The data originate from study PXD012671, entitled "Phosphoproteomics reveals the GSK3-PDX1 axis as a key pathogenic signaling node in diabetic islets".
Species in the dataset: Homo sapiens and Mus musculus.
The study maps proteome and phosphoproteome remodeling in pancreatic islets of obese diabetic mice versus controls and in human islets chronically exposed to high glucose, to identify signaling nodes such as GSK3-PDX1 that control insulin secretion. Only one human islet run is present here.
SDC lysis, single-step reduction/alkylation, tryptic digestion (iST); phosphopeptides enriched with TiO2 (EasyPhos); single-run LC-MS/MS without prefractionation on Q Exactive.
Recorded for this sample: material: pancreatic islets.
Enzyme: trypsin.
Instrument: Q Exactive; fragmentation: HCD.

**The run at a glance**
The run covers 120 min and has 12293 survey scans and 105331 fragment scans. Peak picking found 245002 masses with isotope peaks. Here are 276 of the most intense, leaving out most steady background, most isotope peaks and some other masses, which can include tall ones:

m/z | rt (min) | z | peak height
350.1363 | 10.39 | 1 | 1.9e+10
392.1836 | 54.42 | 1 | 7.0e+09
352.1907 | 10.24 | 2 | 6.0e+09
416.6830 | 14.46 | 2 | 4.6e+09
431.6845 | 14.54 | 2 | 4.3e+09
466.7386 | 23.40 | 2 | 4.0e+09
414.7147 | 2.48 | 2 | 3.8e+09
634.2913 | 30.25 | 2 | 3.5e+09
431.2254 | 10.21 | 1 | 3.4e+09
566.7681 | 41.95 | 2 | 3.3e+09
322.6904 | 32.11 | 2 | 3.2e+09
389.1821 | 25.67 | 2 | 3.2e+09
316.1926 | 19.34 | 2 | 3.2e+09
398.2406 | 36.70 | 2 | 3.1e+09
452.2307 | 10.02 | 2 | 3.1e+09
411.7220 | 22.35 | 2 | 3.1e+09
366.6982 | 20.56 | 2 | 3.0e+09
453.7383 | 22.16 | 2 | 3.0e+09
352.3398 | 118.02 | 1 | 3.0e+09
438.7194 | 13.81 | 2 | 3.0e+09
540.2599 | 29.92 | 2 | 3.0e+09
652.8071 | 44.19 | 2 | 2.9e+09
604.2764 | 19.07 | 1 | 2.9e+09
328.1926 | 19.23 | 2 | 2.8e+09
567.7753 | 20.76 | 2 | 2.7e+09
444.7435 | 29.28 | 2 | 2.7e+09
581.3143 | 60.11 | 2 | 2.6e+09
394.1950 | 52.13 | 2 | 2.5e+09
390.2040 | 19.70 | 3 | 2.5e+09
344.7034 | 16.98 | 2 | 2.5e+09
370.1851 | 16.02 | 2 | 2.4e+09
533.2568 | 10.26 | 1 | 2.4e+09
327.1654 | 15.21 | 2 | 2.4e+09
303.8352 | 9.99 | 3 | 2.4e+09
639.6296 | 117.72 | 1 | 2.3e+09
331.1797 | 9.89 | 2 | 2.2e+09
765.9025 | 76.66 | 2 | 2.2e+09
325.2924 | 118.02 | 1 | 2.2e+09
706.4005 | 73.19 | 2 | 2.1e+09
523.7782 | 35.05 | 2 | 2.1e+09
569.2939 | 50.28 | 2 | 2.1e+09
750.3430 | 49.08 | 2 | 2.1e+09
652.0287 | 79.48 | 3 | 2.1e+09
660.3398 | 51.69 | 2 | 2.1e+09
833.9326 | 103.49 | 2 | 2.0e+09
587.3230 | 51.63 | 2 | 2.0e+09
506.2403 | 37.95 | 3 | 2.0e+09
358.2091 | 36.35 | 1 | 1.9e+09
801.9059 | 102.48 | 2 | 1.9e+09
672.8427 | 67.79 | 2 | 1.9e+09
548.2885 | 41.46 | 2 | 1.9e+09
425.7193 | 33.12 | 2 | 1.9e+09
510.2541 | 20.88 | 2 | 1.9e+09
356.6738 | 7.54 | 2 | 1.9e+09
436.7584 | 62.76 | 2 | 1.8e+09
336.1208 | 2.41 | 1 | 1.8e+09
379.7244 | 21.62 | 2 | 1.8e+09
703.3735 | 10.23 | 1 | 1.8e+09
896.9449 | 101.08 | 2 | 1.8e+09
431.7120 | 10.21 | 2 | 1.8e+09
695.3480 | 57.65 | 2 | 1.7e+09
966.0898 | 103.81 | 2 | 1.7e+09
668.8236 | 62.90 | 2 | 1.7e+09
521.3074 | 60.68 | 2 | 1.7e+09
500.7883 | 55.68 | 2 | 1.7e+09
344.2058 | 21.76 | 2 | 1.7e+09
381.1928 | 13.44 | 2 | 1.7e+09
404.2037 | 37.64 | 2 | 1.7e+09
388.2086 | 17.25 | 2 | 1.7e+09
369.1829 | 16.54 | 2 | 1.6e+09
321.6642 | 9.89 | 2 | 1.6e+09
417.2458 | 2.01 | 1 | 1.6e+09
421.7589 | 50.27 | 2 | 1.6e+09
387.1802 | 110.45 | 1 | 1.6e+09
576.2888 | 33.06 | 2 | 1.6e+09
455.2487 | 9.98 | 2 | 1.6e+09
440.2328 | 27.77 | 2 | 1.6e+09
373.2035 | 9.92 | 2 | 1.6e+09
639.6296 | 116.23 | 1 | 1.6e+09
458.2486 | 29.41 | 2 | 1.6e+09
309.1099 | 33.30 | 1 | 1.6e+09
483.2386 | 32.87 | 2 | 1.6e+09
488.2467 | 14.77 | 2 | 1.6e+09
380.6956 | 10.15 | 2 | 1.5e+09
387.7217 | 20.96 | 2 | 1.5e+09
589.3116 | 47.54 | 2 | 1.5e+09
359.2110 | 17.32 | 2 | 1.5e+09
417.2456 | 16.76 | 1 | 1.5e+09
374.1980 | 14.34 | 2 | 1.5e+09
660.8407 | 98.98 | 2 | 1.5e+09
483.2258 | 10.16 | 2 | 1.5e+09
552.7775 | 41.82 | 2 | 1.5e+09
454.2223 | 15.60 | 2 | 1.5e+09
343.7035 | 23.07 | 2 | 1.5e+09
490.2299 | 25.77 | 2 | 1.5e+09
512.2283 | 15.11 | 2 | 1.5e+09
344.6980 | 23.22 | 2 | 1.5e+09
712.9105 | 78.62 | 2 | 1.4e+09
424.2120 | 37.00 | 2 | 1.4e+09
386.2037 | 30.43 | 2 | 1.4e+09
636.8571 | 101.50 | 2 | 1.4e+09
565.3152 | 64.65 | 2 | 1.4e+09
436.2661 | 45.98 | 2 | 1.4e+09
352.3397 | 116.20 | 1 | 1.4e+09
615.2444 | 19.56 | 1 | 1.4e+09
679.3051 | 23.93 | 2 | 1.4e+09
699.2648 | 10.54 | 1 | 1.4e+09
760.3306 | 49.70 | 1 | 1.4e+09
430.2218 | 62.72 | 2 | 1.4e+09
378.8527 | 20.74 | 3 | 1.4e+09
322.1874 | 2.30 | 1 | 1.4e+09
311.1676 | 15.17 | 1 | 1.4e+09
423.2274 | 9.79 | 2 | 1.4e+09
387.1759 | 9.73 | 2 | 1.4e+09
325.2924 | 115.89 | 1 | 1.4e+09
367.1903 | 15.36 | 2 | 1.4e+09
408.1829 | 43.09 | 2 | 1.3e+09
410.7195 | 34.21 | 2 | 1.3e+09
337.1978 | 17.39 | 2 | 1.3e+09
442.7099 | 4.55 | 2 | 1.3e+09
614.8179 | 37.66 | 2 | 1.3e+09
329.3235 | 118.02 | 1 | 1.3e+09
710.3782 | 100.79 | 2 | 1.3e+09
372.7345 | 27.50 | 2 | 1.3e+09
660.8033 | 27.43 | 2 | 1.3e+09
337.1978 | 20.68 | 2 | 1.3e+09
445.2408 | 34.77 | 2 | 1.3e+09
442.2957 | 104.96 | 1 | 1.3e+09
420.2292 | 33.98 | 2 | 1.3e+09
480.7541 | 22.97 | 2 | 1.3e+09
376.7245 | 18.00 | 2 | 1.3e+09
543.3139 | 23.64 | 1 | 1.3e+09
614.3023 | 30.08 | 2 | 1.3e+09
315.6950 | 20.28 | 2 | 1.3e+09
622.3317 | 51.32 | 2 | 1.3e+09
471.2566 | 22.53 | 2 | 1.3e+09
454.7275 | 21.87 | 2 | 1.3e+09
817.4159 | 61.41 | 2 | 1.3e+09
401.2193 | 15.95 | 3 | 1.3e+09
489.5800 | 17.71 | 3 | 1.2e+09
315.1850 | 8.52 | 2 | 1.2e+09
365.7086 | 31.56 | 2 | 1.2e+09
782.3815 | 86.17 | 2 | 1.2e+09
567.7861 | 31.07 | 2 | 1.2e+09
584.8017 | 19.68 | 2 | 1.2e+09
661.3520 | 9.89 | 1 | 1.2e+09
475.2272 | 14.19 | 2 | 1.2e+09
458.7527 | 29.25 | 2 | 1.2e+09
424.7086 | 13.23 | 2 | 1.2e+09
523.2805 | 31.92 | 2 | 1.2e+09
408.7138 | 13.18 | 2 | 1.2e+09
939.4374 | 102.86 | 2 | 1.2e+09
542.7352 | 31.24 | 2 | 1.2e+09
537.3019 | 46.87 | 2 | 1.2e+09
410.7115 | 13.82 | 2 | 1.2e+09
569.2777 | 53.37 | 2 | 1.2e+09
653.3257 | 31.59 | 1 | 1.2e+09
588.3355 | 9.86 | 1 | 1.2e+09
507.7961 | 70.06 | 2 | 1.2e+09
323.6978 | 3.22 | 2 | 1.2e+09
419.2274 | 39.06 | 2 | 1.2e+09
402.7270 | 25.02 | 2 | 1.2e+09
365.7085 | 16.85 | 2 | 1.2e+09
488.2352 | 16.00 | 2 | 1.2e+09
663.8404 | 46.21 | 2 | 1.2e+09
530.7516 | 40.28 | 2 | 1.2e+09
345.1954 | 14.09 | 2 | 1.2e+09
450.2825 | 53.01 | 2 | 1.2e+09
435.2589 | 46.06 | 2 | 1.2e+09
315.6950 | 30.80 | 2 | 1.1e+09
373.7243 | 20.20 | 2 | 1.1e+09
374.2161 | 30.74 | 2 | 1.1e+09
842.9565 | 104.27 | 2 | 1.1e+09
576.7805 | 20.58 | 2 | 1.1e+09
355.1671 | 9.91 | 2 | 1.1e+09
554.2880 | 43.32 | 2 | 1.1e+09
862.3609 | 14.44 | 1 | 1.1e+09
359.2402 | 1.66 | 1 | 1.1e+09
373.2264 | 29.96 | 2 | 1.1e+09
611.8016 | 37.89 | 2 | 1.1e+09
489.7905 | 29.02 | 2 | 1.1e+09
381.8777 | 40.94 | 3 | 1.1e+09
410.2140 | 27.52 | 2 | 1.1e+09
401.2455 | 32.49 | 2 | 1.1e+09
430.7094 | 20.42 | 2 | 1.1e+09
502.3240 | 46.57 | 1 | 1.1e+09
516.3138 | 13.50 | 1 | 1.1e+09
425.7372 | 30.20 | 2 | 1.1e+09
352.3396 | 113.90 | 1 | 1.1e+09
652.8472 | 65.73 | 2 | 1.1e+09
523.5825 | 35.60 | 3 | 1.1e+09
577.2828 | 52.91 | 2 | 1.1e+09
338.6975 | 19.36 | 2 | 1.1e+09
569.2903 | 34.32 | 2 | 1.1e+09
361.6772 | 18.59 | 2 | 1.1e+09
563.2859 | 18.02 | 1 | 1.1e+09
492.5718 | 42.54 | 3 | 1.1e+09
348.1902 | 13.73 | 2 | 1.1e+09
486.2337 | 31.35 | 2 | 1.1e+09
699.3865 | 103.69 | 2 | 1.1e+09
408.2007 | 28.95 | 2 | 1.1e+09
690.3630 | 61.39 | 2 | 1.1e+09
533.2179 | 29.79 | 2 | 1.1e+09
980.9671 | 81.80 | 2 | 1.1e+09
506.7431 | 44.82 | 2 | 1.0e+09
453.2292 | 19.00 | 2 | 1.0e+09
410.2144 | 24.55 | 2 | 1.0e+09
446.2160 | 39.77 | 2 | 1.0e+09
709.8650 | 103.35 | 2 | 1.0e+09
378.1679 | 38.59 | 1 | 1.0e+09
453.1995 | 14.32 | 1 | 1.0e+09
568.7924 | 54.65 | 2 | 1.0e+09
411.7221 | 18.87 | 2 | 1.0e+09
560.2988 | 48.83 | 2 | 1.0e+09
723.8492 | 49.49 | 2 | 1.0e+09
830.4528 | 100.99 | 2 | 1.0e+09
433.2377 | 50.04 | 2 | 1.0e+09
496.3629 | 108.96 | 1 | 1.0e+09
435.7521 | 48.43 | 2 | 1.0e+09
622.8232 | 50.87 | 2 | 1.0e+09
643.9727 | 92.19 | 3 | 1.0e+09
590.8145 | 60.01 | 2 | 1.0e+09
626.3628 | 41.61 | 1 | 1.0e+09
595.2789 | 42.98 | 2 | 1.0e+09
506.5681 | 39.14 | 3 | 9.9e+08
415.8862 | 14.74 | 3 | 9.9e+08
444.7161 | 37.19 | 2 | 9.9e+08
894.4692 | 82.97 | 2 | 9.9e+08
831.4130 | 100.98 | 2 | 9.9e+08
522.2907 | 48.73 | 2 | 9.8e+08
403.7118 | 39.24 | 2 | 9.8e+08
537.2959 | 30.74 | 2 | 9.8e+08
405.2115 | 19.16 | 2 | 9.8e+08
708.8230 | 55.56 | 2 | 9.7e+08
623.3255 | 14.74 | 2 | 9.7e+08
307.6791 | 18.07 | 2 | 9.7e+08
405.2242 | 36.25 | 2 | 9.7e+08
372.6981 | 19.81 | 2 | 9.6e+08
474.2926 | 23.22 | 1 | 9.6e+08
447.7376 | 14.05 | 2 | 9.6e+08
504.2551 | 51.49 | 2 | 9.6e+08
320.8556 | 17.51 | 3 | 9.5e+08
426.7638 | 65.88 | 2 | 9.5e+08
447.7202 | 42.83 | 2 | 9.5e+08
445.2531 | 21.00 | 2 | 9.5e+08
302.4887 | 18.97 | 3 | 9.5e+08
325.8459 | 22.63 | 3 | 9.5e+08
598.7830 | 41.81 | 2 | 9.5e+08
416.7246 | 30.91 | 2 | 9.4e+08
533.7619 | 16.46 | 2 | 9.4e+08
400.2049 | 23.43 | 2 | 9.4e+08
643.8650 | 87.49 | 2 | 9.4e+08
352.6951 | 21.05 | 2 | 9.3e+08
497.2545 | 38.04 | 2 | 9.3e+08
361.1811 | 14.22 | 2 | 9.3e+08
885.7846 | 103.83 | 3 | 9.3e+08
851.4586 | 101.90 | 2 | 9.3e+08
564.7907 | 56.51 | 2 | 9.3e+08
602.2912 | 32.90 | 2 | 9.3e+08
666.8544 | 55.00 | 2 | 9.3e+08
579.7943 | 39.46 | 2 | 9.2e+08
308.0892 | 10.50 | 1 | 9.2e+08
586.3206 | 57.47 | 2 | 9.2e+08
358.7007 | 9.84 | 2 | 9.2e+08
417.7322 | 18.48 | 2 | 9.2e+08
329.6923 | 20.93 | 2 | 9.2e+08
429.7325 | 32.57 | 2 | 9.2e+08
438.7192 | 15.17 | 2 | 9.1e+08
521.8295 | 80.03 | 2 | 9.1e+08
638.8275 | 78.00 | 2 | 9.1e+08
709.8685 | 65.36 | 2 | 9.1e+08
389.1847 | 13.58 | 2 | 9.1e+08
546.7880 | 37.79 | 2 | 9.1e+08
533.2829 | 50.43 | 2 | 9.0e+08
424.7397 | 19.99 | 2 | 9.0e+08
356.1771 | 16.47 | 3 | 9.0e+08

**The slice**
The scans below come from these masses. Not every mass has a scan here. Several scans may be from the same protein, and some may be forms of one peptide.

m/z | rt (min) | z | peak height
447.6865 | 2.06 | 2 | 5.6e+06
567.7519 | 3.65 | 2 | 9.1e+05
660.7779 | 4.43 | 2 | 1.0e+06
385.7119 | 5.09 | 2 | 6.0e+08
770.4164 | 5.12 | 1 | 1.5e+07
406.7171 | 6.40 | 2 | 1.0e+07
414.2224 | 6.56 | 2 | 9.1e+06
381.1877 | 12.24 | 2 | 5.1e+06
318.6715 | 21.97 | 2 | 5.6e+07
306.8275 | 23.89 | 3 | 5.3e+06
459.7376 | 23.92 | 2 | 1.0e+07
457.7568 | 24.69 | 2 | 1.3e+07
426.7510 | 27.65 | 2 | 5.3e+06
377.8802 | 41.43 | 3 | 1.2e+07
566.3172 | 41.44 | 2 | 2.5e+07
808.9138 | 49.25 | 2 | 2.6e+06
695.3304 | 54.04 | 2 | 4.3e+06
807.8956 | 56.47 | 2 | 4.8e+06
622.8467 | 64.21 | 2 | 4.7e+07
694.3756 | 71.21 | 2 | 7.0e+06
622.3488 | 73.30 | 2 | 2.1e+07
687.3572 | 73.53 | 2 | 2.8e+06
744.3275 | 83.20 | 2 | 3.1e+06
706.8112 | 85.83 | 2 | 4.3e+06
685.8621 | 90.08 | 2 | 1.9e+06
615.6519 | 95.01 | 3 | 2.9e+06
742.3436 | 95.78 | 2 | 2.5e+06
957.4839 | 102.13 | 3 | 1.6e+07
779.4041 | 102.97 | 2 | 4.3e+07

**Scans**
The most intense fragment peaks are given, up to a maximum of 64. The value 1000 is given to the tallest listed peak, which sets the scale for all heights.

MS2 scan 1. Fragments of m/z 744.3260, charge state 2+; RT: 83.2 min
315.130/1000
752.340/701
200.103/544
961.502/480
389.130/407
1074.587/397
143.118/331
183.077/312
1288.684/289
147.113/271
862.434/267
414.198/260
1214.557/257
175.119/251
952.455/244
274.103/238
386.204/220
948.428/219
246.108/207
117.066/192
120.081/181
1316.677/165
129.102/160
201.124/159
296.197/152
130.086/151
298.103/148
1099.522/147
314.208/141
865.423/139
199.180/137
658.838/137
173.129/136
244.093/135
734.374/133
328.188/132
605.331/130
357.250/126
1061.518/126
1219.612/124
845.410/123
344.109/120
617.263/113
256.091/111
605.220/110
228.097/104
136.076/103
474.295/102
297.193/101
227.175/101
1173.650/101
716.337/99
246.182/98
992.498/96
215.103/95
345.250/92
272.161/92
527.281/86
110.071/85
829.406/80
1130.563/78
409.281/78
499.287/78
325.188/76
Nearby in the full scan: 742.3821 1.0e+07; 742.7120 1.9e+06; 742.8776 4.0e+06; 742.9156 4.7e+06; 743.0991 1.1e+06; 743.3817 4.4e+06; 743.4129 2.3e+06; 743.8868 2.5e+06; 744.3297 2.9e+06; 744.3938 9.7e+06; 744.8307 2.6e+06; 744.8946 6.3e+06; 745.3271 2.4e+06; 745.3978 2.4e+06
Shortlist:
#1 (+57.02)-SEDFSLPAYMDR - 70%
From: Cytochrome c oxidase subunit 4 isoform 1, mitochondrial (COX4I1, P13073), if the peptide is right
Peak assignments: 117.066 a1, 120.081 imm. F, 136.076 imm. Y, 175.119 y1, 246.108 a2, 256.091 b2-H2O, 274.103 b2, 389.130 b3, 605.220 b5-H2O, 752.340 y6, 865.423 y7, 952.455 y8, 1099.522 y9, 1214.557 y10

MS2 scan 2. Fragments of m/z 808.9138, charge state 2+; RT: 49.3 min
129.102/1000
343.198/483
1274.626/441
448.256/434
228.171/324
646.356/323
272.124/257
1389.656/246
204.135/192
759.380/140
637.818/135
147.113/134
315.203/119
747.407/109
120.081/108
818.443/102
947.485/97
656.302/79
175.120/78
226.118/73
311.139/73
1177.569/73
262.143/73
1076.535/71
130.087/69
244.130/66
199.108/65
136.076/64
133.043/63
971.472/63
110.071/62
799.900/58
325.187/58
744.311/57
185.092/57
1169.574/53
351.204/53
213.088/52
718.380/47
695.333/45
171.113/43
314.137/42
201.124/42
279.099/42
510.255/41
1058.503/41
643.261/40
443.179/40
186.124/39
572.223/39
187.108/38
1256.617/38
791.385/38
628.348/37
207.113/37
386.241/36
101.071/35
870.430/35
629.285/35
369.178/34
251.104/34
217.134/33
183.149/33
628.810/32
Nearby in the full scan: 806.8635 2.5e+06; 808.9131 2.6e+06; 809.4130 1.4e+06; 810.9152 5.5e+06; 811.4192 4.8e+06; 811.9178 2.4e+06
Shortlist:
#1 VKDPTEEATPTPFGK - 99%
From: Rab3 GTPase-activating protein non-catalytic subunit (RAB3GAP2, Q9H2M9)
Peak assignments: 120.081 imm. F, 129.102 y1-H2O, 130.087 y1-NH3, 147.113 y1, 171.113 internal PT-CO, 185.092 internal DP-CO, 186.124 y2-H2O, 187.108 y2-NH3, 199.108 internal PT, 204.135 y2, 213.088 internal DP, 228.171 b2, 244.130 internal KD, 314.137 internal DPT, 315.203 a3, 325.187 b3-H2O, 343.198 b3, 351.204 y3, 443.179 internal DPTE, 448.256 y4, 628.348 y6-H2O, 628.810 y12-H2O²⁺, 637.818 y12²⁺, 646.356 y6, 695.333 y13²⁺, 747.407 y7, 759.380 y14²⁺, 799.900 prec-H2O²⁺, 818.443 y8, 870.430 b8, 947.485 y9, 971.472 b9, 1076.535 y10, 1169.574 b11, 1177.569 y11, 1256.617 y12-H2O, 1274.626 y12, 1389.656 y13

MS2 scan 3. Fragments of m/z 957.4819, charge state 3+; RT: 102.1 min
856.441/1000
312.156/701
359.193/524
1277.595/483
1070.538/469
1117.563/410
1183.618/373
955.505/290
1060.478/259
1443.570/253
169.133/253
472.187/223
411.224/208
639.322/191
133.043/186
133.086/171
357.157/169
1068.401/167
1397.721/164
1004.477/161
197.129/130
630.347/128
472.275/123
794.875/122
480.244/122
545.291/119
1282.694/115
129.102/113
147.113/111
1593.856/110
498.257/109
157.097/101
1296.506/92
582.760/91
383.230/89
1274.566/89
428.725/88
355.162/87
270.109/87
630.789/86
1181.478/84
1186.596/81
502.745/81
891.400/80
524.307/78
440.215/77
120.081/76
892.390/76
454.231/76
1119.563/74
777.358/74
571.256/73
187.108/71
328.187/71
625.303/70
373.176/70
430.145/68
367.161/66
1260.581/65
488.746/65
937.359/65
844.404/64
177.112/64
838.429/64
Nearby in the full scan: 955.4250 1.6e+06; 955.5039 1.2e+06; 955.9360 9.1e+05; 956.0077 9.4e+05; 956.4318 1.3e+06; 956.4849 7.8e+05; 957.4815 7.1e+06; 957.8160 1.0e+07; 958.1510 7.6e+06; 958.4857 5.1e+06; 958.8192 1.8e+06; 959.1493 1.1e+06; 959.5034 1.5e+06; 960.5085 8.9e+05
Shortlist:
#1 GPDGELHANLLC(+57.02)PVDVLDVPEGTLPDK - 99%
From: Iduronate 2-sulfatase (IDS, P22304)
Peak assignments: 129.102 y1-H2O, 133.043 imm. C(cam), 147.113 y1, 169.133 internal PV-CO, 197.129 internal PV, 270.109 b3, 312.156 internal PVD, 328.187 internal DVL, 357.157 internal C(+57.02)PV, 359.193 y3, 411.224 internal PVDV, 428.725 y8²⁺, 472.187 internal C(+57.02)PVD, 472.275 y4, 498.257 internal PEGTL, 502.745 b10²⁺, 524.307 internal PVDVL, 630.347 y6, 630.789 b12-NH3²⁺, 777.358 b8, 794.875 b15²⁺, 838.429 y8-H2O, 844.404 b16²⁺, 856.441 y8, 891.400 b9, 955.505 y9, 1004.477 b10, 1070.538 y10, 1117.563 b11, 1183.618 y11, 1260.581 b12-NH3, 1277.595 b12, 1282.694 y12, 1397.721 y13, 1593.856 y15

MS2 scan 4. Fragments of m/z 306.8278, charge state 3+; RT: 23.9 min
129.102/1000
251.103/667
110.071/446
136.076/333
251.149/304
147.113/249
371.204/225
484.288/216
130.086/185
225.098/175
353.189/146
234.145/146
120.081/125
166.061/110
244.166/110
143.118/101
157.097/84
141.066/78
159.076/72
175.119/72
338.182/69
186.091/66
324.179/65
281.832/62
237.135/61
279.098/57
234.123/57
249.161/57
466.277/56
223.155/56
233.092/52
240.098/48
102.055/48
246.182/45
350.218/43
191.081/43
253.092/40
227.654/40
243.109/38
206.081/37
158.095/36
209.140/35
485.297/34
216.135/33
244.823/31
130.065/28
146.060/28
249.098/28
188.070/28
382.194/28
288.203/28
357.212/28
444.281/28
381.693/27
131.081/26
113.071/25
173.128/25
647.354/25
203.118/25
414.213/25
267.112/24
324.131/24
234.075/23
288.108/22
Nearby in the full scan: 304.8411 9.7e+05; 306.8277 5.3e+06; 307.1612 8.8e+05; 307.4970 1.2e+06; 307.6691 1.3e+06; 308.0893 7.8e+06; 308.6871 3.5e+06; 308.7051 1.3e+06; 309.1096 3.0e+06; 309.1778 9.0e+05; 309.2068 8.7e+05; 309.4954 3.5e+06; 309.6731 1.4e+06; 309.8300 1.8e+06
Shortlist:
#1 GVDYIHSK - 99%
From: Interferon-induced, double-stranded RNA-activated protein kinase (EIF2AK2, P19525)
Peak assignments: 110.071 imm. H, 129.102 a2, 130.086 y1-NH3, 136.076 imm. Y, 147.113 y1, 157.097 b2, 216.135 y2-H2O, 223.155 internal IH-CO, 225.098 internal HS, 234.145 y2, 251.103 internal DY-CO, 251.149 internal IH, 279.098 internal DY, 324.179 y5²⁺, 338.182 internal IHS, 353.189 y3-H2O, 371.204 y3, 381.693 y6²⁺, 414.213 internal YIH, 466.277 y4-H2O, 484.288 y4, 647.354 y5

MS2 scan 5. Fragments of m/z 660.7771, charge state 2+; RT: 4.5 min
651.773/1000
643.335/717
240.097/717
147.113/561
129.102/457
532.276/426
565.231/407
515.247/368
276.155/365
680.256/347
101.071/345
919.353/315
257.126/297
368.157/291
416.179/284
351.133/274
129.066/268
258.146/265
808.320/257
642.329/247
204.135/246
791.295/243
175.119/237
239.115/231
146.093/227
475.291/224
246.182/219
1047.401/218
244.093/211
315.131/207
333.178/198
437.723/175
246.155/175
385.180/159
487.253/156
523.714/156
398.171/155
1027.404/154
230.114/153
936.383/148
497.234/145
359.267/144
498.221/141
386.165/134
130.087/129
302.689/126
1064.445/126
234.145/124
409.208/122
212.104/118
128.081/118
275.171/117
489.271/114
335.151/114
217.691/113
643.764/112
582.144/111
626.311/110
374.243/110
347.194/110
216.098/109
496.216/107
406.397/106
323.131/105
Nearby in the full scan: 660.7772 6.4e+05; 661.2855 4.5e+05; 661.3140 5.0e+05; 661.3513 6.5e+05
Shortlist:
#1 QQQQQDC(+57.02)EEK - 99%
From: Rab GTPase-binding effector protein 2 (RABEP2, Q9H5N1)
Peak assignments: 101.071 a1, 129.102 y1-H2O, 130.087 y1-NH3, 147.113 y1, 216.098 internal QD-CO, 239.115 b2-H2O, 240.097 b2-NH3, 244.093 internal QD, 257.126 b2, 258.146 y2-H2O, 276.155 y2, 368.157 b3-NH3, 385.180 b3, 496.216 b4-NH3, 523.714 y8-H2O²⁺, 565.231 y4, 651.773 prec-H2O²⁺, 680.256 y5, 791.295 y6-NH3, 808.320 y6, 919.353 y7-NH3, 936.383 y7, 1027.404 b8-H2O, 1047.401 y8-NH3, 1064.445 y8

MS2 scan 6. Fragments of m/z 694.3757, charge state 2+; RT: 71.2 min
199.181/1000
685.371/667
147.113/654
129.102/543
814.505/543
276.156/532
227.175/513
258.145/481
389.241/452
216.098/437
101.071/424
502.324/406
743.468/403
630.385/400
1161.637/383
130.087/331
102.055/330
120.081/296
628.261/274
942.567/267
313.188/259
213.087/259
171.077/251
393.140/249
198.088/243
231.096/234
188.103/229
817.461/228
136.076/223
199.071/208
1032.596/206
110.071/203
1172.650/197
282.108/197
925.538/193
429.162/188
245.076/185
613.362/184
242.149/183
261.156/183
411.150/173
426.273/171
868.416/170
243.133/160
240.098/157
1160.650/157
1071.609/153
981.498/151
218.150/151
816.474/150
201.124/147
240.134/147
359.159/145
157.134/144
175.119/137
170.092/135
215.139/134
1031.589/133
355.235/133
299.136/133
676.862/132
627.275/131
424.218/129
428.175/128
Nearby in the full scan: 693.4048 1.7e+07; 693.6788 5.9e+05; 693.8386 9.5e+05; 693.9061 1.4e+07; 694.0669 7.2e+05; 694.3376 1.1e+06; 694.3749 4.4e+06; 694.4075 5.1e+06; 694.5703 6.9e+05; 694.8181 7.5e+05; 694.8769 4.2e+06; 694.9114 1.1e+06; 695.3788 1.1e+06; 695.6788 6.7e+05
Shortlist:
#1 QSTEQAIQLLEK - 99%
From: Iduronate 2-sulfatase (IDS, P22304)
Peak assignments: 101.071 a1, 102.055 imm. E, 129.102 y1-H2O, 130.087 y1-NH3, 147.113 y1, 188.103 a2, 198.088 b2-H2O, 199.071 b2-NH3, 199.181 internal LL-CO, 213.087 internal TE-H2O, 215.139 internal LE-CO, 216.098 b2, 227.175 internal LL, 231.096 internal TE, 242.149 internal IQ, 243.133 internal LE, 258.145 y2-H2O, 276.156 y2, 299.136 b3-H2O, 313.188 internal QAI, 355.235 internal IQL, 359.159 internal TEQ, 389.241 y3, 426.273 internal AIQL, 428.175 b4-H2O, 429.162 b4-NH3, 502.324 y4, 613.362 y5-NH3, 627.275 b6-H2O, 628.261 b6-NH3, 630.385 y5, 685.371 prec-H2O²⁺, 743.468 y6, 814.505 y7, 868.416 b8-H2O, 925.538 y8-NH3, 942.567 y8, 981.498 b9-H2O, 1071.609 y9, 1172.650 y10

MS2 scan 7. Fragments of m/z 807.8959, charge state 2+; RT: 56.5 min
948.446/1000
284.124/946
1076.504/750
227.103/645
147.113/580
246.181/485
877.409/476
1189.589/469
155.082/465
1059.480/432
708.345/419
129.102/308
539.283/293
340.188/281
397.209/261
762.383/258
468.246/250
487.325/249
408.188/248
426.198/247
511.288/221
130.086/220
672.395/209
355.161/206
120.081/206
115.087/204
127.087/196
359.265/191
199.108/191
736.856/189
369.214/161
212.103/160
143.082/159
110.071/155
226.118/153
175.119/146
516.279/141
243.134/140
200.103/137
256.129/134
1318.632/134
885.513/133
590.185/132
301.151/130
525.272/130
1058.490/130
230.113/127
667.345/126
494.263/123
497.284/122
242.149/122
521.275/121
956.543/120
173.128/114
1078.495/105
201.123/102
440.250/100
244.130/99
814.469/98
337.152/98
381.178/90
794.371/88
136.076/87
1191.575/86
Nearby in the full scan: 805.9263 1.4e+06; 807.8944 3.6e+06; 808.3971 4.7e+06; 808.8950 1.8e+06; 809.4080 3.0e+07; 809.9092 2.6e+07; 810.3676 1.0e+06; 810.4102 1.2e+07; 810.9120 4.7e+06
Shortlist:
#1 AAGPELQADC(+57.02)DQIVK - 99%
From: Protein mono-ADP-ribosyltransferase PARP14 (PARP14, Q460N5)
Peak assignments: 115.087 a2, 127.087 internal GP-CO, 129.102 y1-H2O, 130.086 y1-NH3, 143.082 b2, 147.113 y1, 155.082 internal GP, 199.108 internal PE-CO, 200.103 b3, 226.118 internal AGP, 227.103 internal PE, 242.149 internal LQ, 243.134 internal EL, 246.181 y2, 284.124 internal GPE, 340.188 internal PEL, 355.161 internal AGPE, 359.265 y3, 397.209 internal GPEL, 408.188 b5-H2O, 426.198 b5, 468.246 internal PELQ, 487.325 y4, 511.288 a6, 521.275 b6-H2O, 539.283 b6, 667.345 b7, 708.345 y12²⁺, 736.856 y13²⁺, 762.383 y6, 877.409 y7, 948.446 y8, 1058.490 y9-H2O, 1059.480 y9-NH3, 1076.504 y9, 1189.589 y10, 1318.632 y11

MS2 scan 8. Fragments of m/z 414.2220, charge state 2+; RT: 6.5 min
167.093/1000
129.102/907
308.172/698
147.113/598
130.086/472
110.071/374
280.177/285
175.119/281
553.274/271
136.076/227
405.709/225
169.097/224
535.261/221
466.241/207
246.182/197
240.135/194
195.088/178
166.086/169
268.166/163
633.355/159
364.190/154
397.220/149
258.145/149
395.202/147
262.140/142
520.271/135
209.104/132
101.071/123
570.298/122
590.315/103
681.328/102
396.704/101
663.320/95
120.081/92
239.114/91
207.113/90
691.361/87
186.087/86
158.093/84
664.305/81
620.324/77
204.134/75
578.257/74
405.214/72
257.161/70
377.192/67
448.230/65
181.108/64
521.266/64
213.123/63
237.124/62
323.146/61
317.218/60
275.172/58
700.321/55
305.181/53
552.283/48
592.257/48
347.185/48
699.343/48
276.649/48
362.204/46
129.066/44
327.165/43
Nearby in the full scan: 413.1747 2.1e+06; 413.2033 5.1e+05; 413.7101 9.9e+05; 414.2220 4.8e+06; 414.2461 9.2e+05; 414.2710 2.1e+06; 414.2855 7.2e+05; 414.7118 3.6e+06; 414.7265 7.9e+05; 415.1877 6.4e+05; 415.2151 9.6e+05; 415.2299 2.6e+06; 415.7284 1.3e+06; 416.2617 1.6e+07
Shortlist:
#1 H(+57.02)LSASQK - 45%
#2 (+57.02)-HLSASQK - 45%
Localization is not certain.
From: Cytochrome c oxidase subunit 4 isoform 1, mitochondrial (COX4I1, P13073)
Peak assignments (first sequence): 101.071 imm. Q, 110.071 imm. H, 129.102 y1-H2O, 130.086 y1-NH3, 147.113 y1, 167.093 a1, 257.161 y2-H2O, 258.145 y2-NH3, 275.172 y2, 280.177 a2, 308.172 b2, 362.204 y3, 377.192 b3-H2O, 395.202 b3, 405.214 prec-H2O²⁺, 405.709 prec-NH3²⁺, 448.230 b4-H2O, 466.241 b4, 520.271 y5, 535.261 b5-H2O, 553.274 b5, 633.355 y6, 663.320 b6-H2O, 664.305 b6-NH3, 681.328 b6

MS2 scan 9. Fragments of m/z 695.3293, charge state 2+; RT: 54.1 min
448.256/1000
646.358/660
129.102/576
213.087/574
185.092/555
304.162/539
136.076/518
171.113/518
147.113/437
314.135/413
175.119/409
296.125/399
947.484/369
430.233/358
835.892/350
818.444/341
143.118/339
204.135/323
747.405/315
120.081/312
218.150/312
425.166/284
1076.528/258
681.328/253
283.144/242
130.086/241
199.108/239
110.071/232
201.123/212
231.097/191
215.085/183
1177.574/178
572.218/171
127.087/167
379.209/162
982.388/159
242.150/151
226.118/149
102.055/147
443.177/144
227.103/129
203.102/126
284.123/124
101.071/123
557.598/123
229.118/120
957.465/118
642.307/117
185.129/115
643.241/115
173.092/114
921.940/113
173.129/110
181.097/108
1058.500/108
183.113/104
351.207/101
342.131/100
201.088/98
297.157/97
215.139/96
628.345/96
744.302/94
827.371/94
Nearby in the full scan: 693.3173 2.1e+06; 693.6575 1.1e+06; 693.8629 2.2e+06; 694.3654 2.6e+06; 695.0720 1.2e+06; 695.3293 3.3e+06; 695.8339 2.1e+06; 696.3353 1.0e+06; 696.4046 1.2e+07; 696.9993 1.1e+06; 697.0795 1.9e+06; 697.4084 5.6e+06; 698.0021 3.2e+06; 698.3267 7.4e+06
Against scan 2, the neutral mass is about 227.17 Da lighter. Shared peaks include scan 2's y3, y4, y6, y7, y8, y9, y10 and y11. Shifted by that mass: that scan's b9 to 744.302 (b7 here).
Shortlist:
#1 DPTEEATPTPFGK - 99%
From: Rab3 GTPase-activating protein non-catalytic subunit (RAB3GAP2, Q9H2M9)
Peak assignments: 102.055 imm. E, 120.081 imm. F, 129.102 y1-H2O, 130.086 y1-NH3, 147.113 y1, 171.113 internal PT-CO, 173.092 internal AT, 181.097 internal PT-H2O, 185.092 a2, 199.108 internal PT, 201.088 internal EA, 203.102 internal TE-CO, 204.135 y2, 213.087 b2, 231.097 internal TE, 296.125 b3-H2O, 314.135 b3, 351.207 y3, 425.166 b4-H2O, 443.177 b4, 448.256 y4, 572.218 b5, 628.345 y6-H2O, 646.358 y6, 744.302 b7, 747.405 y7, 818.444 y8, 947.484 y9, 1076.528 y10, 1177.574 y11

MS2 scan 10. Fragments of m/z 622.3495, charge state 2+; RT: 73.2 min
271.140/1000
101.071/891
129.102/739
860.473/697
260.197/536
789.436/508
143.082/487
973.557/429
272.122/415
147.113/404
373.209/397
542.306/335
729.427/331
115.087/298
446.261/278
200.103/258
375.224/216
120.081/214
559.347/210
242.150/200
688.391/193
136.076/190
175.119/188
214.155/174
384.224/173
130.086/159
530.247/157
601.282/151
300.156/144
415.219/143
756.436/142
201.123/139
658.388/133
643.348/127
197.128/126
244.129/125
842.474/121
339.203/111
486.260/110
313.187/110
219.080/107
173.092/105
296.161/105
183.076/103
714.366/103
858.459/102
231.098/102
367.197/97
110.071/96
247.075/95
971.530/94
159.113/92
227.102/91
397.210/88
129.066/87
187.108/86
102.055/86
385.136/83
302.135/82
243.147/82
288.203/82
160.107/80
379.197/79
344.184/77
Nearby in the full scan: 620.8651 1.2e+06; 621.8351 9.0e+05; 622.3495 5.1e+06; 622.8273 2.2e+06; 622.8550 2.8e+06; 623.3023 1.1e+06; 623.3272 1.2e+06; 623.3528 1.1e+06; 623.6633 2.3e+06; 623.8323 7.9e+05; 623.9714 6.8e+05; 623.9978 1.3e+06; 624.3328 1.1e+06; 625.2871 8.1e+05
Shortlist:
#1 AAQLATEIADIK - 99%
From: Early endosome antigen 1 (EEA1, Q15075)
Peak assignments: 101.071 imm. Q, 102.055 imm. E, 115.087 a2, 129.102 y1-H2O, 130.086 y1-NH3, 143.082 b2, 147.113 y1, 173.092 internal AT, 200.103 internal AQ, 214.155 internal QL-CO, 231.098 internal TE, 242.150 internal QL, 243.147 a3, 260.197 y2, 271.140 b3, 300.156 internal IAD, 302.135 internal ATE, 313.187 internal AQL, 344.184 internal TEI, 367.197 b4-NH3, 375.224 y3, 384.224 b4, 415.219 internal LATE, 446.261 y4, 542.306 y10-H2O²⁺, 559.347 y5, 688.391 y6, 789.436 y7, 860.473 y8, 973.557 y9

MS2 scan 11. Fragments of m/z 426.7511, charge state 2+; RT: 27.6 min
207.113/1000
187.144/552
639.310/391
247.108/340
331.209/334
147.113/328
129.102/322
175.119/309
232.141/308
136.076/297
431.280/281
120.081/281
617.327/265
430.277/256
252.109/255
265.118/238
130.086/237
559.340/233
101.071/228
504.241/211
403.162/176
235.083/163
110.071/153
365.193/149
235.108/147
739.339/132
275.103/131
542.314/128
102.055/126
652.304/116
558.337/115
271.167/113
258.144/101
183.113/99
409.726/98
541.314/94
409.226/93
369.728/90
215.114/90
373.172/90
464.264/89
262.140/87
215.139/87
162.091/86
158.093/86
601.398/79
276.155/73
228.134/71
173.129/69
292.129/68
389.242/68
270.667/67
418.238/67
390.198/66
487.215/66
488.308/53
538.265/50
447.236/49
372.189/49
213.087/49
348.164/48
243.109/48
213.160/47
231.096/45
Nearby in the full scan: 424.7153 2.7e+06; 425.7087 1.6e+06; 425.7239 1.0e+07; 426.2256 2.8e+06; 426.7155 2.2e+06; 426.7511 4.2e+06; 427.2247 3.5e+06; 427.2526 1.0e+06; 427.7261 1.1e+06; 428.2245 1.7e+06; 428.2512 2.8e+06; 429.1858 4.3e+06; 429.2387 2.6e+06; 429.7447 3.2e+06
Shortlist:
#1 NHLVLEK - 99%
From: Protein mono-ADP-ribosyltransferase PARP14 (PARP14, Q460N5)
Peak assignments: 102.055 imm. E, 110.071 imm. H, 129.102 y1-H2O, 130.086 y1-NH3, 147.113 y1, 235.083 b2-NH3, 252.109 b2, 258.144 y2-H2O, 276.155 y2, 348.164 b3-NH3, 365.193 b3, 369.728 y6²⁺, 389.242 y3, 418.238 prec-NH3²⁺, 447.236 b4-NH3, 464.264 b4, 488.308 y4, 559.340 b5-H2O, 601.398 y5

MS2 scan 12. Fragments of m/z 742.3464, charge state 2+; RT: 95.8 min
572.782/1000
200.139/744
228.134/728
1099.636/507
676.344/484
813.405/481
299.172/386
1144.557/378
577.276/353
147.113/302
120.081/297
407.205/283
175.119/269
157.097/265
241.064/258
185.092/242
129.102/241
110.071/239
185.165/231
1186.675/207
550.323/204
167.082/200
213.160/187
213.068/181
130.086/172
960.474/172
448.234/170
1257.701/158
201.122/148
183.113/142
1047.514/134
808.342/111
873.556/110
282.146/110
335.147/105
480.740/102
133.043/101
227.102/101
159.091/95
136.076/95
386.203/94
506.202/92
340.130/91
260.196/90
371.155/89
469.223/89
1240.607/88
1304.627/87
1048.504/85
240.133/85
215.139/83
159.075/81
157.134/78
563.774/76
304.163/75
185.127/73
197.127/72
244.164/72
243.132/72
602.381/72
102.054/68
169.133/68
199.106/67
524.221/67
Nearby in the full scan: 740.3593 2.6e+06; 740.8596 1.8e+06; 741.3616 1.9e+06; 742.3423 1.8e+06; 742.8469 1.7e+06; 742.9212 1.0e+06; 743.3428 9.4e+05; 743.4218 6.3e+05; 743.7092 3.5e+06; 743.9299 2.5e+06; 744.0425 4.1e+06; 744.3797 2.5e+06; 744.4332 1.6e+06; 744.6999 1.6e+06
Shortlist:
#1 C(+39.99)PVPSFHVELC(+57.02)R - 75%
From: Iduronate 2-sulfatase (IDS, P22304), if the peptide is right
Peak assignments: 102.054 imm. E, 110.071 imm. H, 120.081 imm. F, 133.043 imm. C(cam), 157.097 internal PS-CO, 167.082 internal PS-H2O, 169.133 internal PV-CO, 175.119 y1, 185.092 internal PS, 197.127 internal PV, 213.068 a2, 215.139 internal EL-CO, 241.064 b2, 243.132 internal EL, 335.147 y2, 340.130 b3, 407.205 y6²⁺, 448.234 y3, 469.223 internal PSFH, 480.740 y7²⁺, 506.202 b5-H2O, 524.221 b5, 563.774 y9-H2O²⁺, 572.782 y9²⁺, 577.276 y4, 676.344 y5, 808.342 b7, 813.405 y6, 960.474 y7, 1047.514 y8, 1144.557 y9

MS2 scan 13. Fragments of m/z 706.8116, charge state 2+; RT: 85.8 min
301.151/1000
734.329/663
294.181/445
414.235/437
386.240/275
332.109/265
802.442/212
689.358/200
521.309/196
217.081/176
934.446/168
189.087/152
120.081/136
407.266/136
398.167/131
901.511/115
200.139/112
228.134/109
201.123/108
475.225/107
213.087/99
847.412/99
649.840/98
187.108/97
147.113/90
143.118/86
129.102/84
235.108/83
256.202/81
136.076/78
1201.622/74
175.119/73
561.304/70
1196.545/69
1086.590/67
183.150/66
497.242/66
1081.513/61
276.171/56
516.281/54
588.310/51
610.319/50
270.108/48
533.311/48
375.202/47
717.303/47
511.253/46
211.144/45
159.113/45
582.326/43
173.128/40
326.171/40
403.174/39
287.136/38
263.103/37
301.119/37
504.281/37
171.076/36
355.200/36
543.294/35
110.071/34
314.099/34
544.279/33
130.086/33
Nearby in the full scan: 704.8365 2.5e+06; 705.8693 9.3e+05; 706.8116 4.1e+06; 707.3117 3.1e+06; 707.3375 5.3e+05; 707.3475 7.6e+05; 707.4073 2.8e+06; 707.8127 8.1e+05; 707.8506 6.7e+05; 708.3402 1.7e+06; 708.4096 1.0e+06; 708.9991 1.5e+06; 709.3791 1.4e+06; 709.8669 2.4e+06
Shortlist:
#1 SEDFSLPAYMD(-18.01)R - 85%
From: Cytochrome c oxidase subunit 4 isoform 1, mitochondrial (COX4I1, P13073)
Peak assignments: 120.081 imm. F, 136.076 imm. Y, 175.119 y1, 189.087 a2, 217.081 b2, 314.099 b3-H2O, 332.109 b3, 403.174 y3, 717.303 y6-NH3, 734.329 y6, 847.412 y7, 934.446 y8, 1081.513 y9, 1196.545 y10

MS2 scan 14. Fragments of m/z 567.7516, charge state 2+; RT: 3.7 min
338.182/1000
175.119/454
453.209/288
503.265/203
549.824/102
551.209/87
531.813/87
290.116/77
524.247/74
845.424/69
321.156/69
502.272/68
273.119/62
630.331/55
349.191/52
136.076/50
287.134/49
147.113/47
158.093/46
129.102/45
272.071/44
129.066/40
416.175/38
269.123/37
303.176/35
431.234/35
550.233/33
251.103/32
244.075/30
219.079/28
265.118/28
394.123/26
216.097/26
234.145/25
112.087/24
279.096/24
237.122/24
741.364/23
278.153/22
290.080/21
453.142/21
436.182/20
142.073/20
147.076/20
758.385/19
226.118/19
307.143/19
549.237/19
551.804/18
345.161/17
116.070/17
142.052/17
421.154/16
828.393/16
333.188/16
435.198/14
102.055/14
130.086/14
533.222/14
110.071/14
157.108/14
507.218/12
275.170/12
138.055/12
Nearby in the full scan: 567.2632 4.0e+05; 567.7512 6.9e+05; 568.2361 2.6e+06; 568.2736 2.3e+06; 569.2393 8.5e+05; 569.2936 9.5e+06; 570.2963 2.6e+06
Shortlist:
#1 EC(+57.02)SQQAQQR - 99%
From: Protein mono-ADP-ribosyltransferase PARP14 (PARP14, Q460N5)
Peak assignments: 102.055 a1, 112.087 imm. R-NH3, 157.108 y1-H2O, 158.093 y1-NH3, 175.119 y1, 272.071 b2-H2O, 290.080 b2, 303.176 y2, 431.234 y3, 502.272 y4, 630.331 y5, 741.364 y6-NH3, 758.385 y6, 828.393 y7-NH3, 845.424 y7

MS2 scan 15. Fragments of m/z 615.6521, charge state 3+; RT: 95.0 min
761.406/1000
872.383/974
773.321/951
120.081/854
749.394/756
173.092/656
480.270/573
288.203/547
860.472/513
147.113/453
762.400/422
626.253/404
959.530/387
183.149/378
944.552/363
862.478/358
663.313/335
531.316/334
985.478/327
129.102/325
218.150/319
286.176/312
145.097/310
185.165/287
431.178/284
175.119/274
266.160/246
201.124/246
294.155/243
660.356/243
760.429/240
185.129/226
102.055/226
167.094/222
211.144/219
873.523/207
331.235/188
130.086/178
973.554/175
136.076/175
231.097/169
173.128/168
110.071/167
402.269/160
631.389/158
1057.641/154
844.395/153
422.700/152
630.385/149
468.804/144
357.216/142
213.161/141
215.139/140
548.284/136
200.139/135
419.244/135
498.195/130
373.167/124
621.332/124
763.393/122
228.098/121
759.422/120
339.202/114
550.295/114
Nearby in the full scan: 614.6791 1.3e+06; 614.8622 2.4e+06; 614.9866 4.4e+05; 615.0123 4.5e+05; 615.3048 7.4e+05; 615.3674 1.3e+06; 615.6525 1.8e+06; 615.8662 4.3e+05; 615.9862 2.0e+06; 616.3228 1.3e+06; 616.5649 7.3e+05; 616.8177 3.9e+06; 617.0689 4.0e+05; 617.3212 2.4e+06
Shortlist:
#1 N(+0.98)SSHAGAFVIVTEEAIAK - 95%
From: Alanine--tRNA ligase, cytoplasmic (AARS1, P49588)
Peak assignments: 102.055 imm. E, 110.071 imm. H, 120.081 imm. F, 129.102 y1-H2O, 130.086 y1-NH3, 147.113 y1, 185.129 internal AI, 185.165 internal VI-CO, 200.139 y2-H2O, 201.124 y2-NH3, 213.161 internal VI, 218.150 y2, 231.097 internal TE, 266.160 y5²⁺, 331.235 y3, 402.269 y4, 431.178 internal TEEA, 498.195 b5, 531.316 y5, 626.253 b7, 660.356 y6, 761.406 y7, 773.321 b8, 844.395 a9, 860.472 y8, 872.383 b9, 973.554 y9, 985.478 b10

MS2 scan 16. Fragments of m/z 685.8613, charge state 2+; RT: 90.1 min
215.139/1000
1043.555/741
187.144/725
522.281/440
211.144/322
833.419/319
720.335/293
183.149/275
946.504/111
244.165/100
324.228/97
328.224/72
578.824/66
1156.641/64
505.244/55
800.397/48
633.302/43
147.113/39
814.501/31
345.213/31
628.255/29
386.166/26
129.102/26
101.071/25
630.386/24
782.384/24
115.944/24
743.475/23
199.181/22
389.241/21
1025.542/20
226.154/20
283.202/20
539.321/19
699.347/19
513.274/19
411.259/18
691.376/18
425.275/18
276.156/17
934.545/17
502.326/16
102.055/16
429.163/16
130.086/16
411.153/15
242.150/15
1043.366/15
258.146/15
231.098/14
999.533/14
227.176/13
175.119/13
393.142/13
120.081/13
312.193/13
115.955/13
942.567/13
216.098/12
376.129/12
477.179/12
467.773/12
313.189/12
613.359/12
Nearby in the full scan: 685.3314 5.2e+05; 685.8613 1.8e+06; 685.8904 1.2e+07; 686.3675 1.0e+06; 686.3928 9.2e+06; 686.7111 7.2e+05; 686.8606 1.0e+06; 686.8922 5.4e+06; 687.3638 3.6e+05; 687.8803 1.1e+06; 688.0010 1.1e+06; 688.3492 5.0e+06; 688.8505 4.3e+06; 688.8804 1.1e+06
Compared with scan 6, this peptide measures about 17.03 Da lighter. Shared peaks include scan 6's y1, y2, y3, y4, y5, y6, y7 and y8.
Shortlist:
#1 (-17.03)-QSTEQAIQLLEK - 90%
From: Iduronate 2-sulfatase (IDS, P22304)
Peak assignments: 101.071 imm. Q, 102.055 imm. E, 129.102 y1-H2O, 130.086 y1-NH3, 147.113 y1, 258.146 y2-H2O, 276.156 y2, 389.241 y3, 411.153 b4-H2O, 429.163 b4, 502.326 y4, 613.359 y5-NH3, 628.255 b6, 630.386 y5, 743.475 y6, 814.501 y7, 942.567 y8
Probably mixed in: TIIPLISQC(+57.02)TPK/2 at m/z 685.89, with 215.139 b2, 244.165 y2, 328.224 b3, 345.213 y3, 425.275 b4, 505.244 y4, 633.302 y5, 720.335 y6, 833.419 y7, 946.504 y8, 1043.555 y9, 1156.641 y10

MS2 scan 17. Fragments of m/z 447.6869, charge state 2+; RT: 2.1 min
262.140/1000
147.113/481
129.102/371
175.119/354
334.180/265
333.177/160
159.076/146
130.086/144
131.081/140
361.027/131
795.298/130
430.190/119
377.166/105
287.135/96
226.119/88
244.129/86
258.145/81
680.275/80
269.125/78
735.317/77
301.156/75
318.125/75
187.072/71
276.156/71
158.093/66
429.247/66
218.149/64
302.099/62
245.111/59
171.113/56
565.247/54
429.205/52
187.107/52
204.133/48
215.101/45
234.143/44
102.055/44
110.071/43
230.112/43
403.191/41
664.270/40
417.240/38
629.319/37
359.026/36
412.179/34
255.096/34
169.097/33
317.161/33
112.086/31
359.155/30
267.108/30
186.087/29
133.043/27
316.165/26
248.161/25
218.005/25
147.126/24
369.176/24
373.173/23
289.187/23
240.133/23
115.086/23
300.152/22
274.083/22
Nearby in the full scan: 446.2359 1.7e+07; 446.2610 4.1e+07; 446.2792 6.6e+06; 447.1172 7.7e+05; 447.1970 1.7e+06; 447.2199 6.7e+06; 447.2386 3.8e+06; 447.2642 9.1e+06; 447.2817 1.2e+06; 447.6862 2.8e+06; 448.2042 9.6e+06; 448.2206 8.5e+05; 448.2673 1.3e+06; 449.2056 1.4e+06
Shortlist:
#1 VDDSSEDK - 98%
From: Alanine--tRNA ligase, cytoplasmic (AARS1, P49588)
Peak assignments: 102.055 imm. E, 129.102 y1-H2O, 130.086 y1-NH3, 147.113 y1, 187.107 a2, 215.101 b2, 244.129 y2-H2O, 245.111 y2-NH3, 262.140 y2, 373.173 y3-H2O, 565.247 y5, 680.275 y6, 795.298 y7

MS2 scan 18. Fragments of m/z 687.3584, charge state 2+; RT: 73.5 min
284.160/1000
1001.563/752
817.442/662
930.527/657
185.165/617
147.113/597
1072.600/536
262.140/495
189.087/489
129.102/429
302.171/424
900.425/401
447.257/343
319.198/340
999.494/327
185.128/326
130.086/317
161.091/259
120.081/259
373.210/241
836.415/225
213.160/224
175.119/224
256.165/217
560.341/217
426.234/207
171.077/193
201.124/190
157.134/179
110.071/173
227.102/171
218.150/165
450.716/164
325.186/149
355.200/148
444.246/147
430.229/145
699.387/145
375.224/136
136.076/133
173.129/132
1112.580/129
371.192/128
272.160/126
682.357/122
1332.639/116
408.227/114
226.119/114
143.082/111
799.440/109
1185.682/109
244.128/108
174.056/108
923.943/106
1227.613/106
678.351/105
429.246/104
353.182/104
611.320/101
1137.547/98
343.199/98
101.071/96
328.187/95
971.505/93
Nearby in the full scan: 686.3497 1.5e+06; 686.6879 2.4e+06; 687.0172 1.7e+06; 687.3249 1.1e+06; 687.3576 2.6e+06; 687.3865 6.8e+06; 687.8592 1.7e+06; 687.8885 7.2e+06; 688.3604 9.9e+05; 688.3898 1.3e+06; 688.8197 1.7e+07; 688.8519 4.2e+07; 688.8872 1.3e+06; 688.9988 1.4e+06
Shortlist:
#1 TVHEM(+15.99)KKELDK - 90%
From: Coiled-coil domain-containing protein 171 (Ccdc171, E9Q1U1, Mus musculus)
Peak assignments: 110.071 imm. H, 129.102 y1-H2O, 130.086 y1-NH3, 147.113 y1, 173.129 a2, 201.124 b2, 244.128 y2-H2O, 262.140 y2, 375.224 y3, 678.351 prec-H2O²⁺, 971.505 a8, 999.494 b8, 1112.580 b9, 1227.613 b10
Probably mixed in: TSLAALEQIQTAK/2 at m/z 687.39, with 189.087 b2, 218.150 y2, 302.171 b3, 319.198 y3, 373.210 b4, 444.246 b5, 447.257 y4, 560.341 y5, 817.442 y7, 930.527 y8, 1001.563 y9, 1072.600 y10, 1185.682 y11

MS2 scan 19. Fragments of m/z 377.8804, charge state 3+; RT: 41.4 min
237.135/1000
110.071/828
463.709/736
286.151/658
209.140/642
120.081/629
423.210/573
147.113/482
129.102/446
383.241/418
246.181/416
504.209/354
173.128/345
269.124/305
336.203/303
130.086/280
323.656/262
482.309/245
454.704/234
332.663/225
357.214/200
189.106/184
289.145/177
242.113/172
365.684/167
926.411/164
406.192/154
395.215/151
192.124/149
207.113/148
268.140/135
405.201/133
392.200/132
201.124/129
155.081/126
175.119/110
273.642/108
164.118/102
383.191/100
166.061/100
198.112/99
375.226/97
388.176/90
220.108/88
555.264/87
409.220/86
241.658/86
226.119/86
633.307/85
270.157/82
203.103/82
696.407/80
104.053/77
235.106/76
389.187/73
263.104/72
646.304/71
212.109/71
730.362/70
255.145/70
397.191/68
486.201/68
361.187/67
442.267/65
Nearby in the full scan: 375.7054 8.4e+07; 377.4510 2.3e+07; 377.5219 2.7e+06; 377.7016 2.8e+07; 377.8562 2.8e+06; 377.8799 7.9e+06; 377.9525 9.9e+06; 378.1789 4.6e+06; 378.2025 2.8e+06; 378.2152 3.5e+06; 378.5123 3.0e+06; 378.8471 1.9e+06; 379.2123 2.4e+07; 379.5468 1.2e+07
Shortlist:
#1 KLEADSLEVK - 90%
From: Early endosome antigen 1 (EEA1, Q15075)
Peak assignments: 129.102 y1-H2O, 130.086 y1-NH3, 147.113 y1, 246.181 y2, 357.214 y3-H2O, 375.226 y3, 442.267 b4
Probably mixed in: ERHPGSFDVVHVK/4 at m/z 377.45, with 286.151 b2, 383.241 y3, 423.210 b3, 482.309 y4, 696.407 y6, 926.411 b8

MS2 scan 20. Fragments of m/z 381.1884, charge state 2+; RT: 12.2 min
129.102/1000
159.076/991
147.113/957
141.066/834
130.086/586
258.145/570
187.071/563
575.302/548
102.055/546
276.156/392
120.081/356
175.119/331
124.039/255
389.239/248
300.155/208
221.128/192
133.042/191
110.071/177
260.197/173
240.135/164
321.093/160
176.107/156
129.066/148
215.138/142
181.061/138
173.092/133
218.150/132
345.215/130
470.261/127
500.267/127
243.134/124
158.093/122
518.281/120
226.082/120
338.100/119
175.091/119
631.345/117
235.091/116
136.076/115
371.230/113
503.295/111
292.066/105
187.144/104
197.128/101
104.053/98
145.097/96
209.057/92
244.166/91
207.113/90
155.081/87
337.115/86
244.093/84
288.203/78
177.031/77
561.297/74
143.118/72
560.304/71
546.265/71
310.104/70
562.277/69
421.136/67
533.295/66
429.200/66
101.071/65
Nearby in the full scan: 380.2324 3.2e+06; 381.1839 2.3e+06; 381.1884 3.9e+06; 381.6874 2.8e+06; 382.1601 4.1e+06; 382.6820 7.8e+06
Shortlist:
#1 GEGEIEK - 98%
From: Early endosome antigen 1 (EEA1, Q15075)
Peak assignments: 102.055 imm. E, 129.102 y1-H2O, 130.086 y1-NH3, 147.113 y1, 159.076 a2, 187.071 b2, 226.082 b3-H2O, 244.093 b3, 258.145 y2-H2O, 276.156 y2, 300.155 internal GEI, 371.230 y3-H2O, 389.239 y3, 429.200 internal EGEI, 500.267 y4-H2O, 518.281 y4, 575.302 y5

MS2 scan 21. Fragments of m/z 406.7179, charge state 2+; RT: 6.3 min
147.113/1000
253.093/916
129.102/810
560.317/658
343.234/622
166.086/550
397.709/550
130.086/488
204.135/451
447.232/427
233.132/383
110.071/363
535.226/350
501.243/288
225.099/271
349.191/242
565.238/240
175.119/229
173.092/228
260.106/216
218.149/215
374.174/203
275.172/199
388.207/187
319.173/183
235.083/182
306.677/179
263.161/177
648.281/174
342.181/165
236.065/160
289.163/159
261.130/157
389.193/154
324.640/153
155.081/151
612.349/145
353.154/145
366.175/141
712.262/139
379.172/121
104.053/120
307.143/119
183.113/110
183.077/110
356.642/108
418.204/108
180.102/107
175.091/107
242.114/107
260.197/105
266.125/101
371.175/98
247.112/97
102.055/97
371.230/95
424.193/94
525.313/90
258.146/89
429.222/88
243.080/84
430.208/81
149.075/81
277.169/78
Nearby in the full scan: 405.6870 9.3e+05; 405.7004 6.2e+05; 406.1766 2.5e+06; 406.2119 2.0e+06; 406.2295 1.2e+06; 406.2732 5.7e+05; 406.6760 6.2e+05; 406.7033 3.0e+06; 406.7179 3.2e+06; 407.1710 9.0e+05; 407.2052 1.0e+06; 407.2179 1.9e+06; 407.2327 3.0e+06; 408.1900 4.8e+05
Shortlist:
#1 EASHQLK - 95%
From: Early endosome antigen 1 (EEA1, Q15075)
Peak assignments: 102.055 a1, 110.071 imm. H, 129.102 y1-H2O, 130.086 y1-NH3, 147.113 y1, 173.092 a2, 183.077 b2-H2O, 260.197 y2, 263.161 y4²⁺, 306.677 y5²⁺, 353.154 internal SHQ, 371.230 y3-NH3, 397.709 prec-H2O²⁺, 424.193 internal ASHQ, 525.313 y4, 535.226 b5-H2O, 612.349 y5

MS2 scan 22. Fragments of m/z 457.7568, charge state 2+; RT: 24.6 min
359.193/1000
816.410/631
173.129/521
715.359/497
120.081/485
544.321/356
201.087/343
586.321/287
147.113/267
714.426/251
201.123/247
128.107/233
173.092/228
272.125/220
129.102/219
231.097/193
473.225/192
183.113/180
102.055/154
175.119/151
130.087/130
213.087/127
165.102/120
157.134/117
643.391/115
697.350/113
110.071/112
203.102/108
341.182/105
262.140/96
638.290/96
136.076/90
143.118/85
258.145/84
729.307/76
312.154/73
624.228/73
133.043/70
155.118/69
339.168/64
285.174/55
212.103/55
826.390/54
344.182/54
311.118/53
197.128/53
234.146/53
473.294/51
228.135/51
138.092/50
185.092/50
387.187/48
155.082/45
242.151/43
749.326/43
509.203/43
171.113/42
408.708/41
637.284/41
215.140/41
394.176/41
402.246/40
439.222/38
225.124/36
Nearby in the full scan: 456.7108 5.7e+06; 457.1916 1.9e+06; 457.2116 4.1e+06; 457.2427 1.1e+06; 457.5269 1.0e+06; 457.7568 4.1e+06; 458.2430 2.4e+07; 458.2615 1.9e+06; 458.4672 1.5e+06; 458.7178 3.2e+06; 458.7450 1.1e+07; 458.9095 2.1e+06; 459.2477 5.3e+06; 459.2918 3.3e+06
Shortlist:
#1 AEAVAAVQR - 98%
From: Rab GTPase-binding effector protein 2 (RABEP2, Q9H5N1)
Peak assignments: 102.055 imm. E, 173.092 a2, 175.119 y1, 201.087 b2, 272.125 b3, 402.246 y3, 544.321 y5, 643.391 y6, 714.426 y7

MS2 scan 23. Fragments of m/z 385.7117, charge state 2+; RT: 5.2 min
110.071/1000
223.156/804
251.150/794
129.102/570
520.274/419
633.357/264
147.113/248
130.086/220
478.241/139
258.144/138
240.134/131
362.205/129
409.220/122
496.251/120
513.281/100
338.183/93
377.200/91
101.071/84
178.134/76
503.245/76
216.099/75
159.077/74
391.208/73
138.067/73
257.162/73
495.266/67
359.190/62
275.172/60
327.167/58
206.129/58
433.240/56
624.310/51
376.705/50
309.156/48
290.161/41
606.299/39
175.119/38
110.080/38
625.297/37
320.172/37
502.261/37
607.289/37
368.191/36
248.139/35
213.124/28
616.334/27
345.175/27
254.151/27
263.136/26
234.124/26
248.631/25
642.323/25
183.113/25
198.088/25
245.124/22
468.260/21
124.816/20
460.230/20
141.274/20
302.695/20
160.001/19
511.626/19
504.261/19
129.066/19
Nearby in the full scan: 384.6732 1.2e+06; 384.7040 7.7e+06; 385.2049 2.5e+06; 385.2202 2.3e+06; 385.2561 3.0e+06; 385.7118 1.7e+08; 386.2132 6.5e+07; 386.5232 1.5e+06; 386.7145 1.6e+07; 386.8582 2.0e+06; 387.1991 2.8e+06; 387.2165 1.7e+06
Shortlist:
#1 HLSASQK - 99%
From: Cytochrome c oxidase subunit 4 isoform 1, mitochondrial (COX4I1, P13073)
Peak assignments: 101.071 imm. Q, 110.071 imm. H, 129.102 y1-H2O, 130.086 y1-NH3, 147.113 y1, 159.077 internal SA, 198.088 internal SQ-H2O, 216.099 internal SQ, 223.156 a2, 248.631 b5²⁺, 251.150 b2, 257.162 y2-H2O, 258.144 y2-NH3, 275.172 y2, 320.172 b3-H2O, 338.183 b3, 345.175 y3-NH3, 359.190 internal LSAS, 362.205 y3, 376.705 prec-H2O²⁺, 377.200 prec-NH3²⁺, 391.208 b4-H2O, 409.220 b4, 433.240 y4, 468.260 a5, 478.241 b5-H2O, 496.251 b5, 502.261 y5-H2O, 503.245 y5-NH3, 520.274 y5, 606.299 b6-H2O, 607.289 b6-NH3, 616.334 y6-NH3, 624.310 b6, 633.357 y6

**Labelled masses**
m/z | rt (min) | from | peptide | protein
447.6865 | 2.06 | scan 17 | VDDSSEDK | AARS1
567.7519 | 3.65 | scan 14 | EC(+57.02)SQQAQQR | PARP14
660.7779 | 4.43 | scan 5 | QQQQQDC(+57.02)EEK | RABEP2
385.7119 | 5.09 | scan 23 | HLSASQK | COX4I1
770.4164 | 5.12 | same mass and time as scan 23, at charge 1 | HLSASQK | COX4I1
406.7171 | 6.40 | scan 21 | EASHQLK | EEA1
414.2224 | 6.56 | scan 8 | H(+57.02)LSASQK (site uncertain) | COX4I1
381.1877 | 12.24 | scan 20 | GEGEIEK | EEA1
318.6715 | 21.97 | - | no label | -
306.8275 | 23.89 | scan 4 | GVDYIHSK | EIF2AK2
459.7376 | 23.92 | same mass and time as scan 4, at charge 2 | GVDYIHSK | EIF2AK2
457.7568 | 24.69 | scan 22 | AEAVAAVQR | RABEP2
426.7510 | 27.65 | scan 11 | NHLVLEK | PARP14
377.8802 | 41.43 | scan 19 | KLEADSLEVK | EEA1
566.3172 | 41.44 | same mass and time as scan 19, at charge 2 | KLEADSLEVK | EEA1
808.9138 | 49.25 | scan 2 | VKDPTEEATPTPFGK | RAB3GAP2
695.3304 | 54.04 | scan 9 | DPTEEATPTPFGK | RAB3GAP2
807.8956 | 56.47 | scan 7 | AAGPELQADC(+57.02)DQIVK | PARP14
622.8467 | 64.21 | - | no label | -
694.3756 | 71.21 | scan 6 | QSTEQAIQLLEK | IDS
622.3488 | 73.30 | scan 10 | AAQLATEIADIK | EEA1
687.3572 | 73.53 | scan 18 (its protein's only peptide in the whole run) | TVHEM(+15.99)KKELDK | Ccdc171 (rests on one peptide)
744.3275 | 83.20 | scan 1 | (+57.02)-SEDFSLPAYMDR (uncertain) | COX4I1, if the peptide is right
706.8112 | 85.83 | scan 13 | SEDFSLPAYMD(-18.01)R | COX4I1
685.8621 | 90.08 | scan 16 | (-17.03)-QSTEQAIQLLEK | IDS
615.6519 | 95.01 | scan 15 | N(+0.98)SSHAGAFVIVTEEAIAK | AARS1
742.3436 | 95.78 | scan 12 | C(+39.99)PVPSFHVELC(+57.02)R (uncertain) | IDS, if the peptide is right
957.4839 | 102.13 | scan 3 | GPDGELHANLLC(+57.02)PVDVLDVPEGTLPDK | IDS
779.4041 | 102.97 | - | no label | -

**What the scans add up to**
- Scans 2 and 9: 2 peptides of Rab3 GTPase-activating protein non-catalytic subunit (RAB3GAP2, Q9H2M9). These scans cover residues 1234-1248 of its 1393 residues.
- Scans 3, 6 and 16: 2 peptides of Iduronate 2-sulfatase (IDS, P22304). These scans cover residues 173-211 of its 550 residues. Scan 12 may belong here too.
- Scans 5 and 22: 2 peptides of Rab GTPase-binding effector protein 2 (RABEP2, Q9H5N1). These scans cover residues 69-77 and 109-118 of its 569 residues.
- Scans 7, 11 and 14: 3 peptides of Protein mono-ADP-ribosyltransferase PARP14 (PARP14, Q460N5). These scans cover residues 840-854, 1273-1281 and 1416-1422 of its 1801 residues.
- Scans 8, 13 and 23: 2 peptides of Cytochrome c oxidase subunit 4 isoform 1, mitochondrial (COX4I1, P13073). These scans cover residues 30-41 and 54-60 of its 169 residues. Scan 1 may belong here too.
- Scans 10, 19, 20 and 21: 4 peptides of Early endosome antigen 1 (EEA1, Q15075). These scans cover residues 165-176, 734-743, 924-930 and 1302-1308 of its 1411 residues.
- Scans 15 and 17: 2 peptides of Alanine--tRNA ligase, cytoplasmic (AARS1, P49588). These scans cover residues 551-558 and 730-747 of its 968 residues.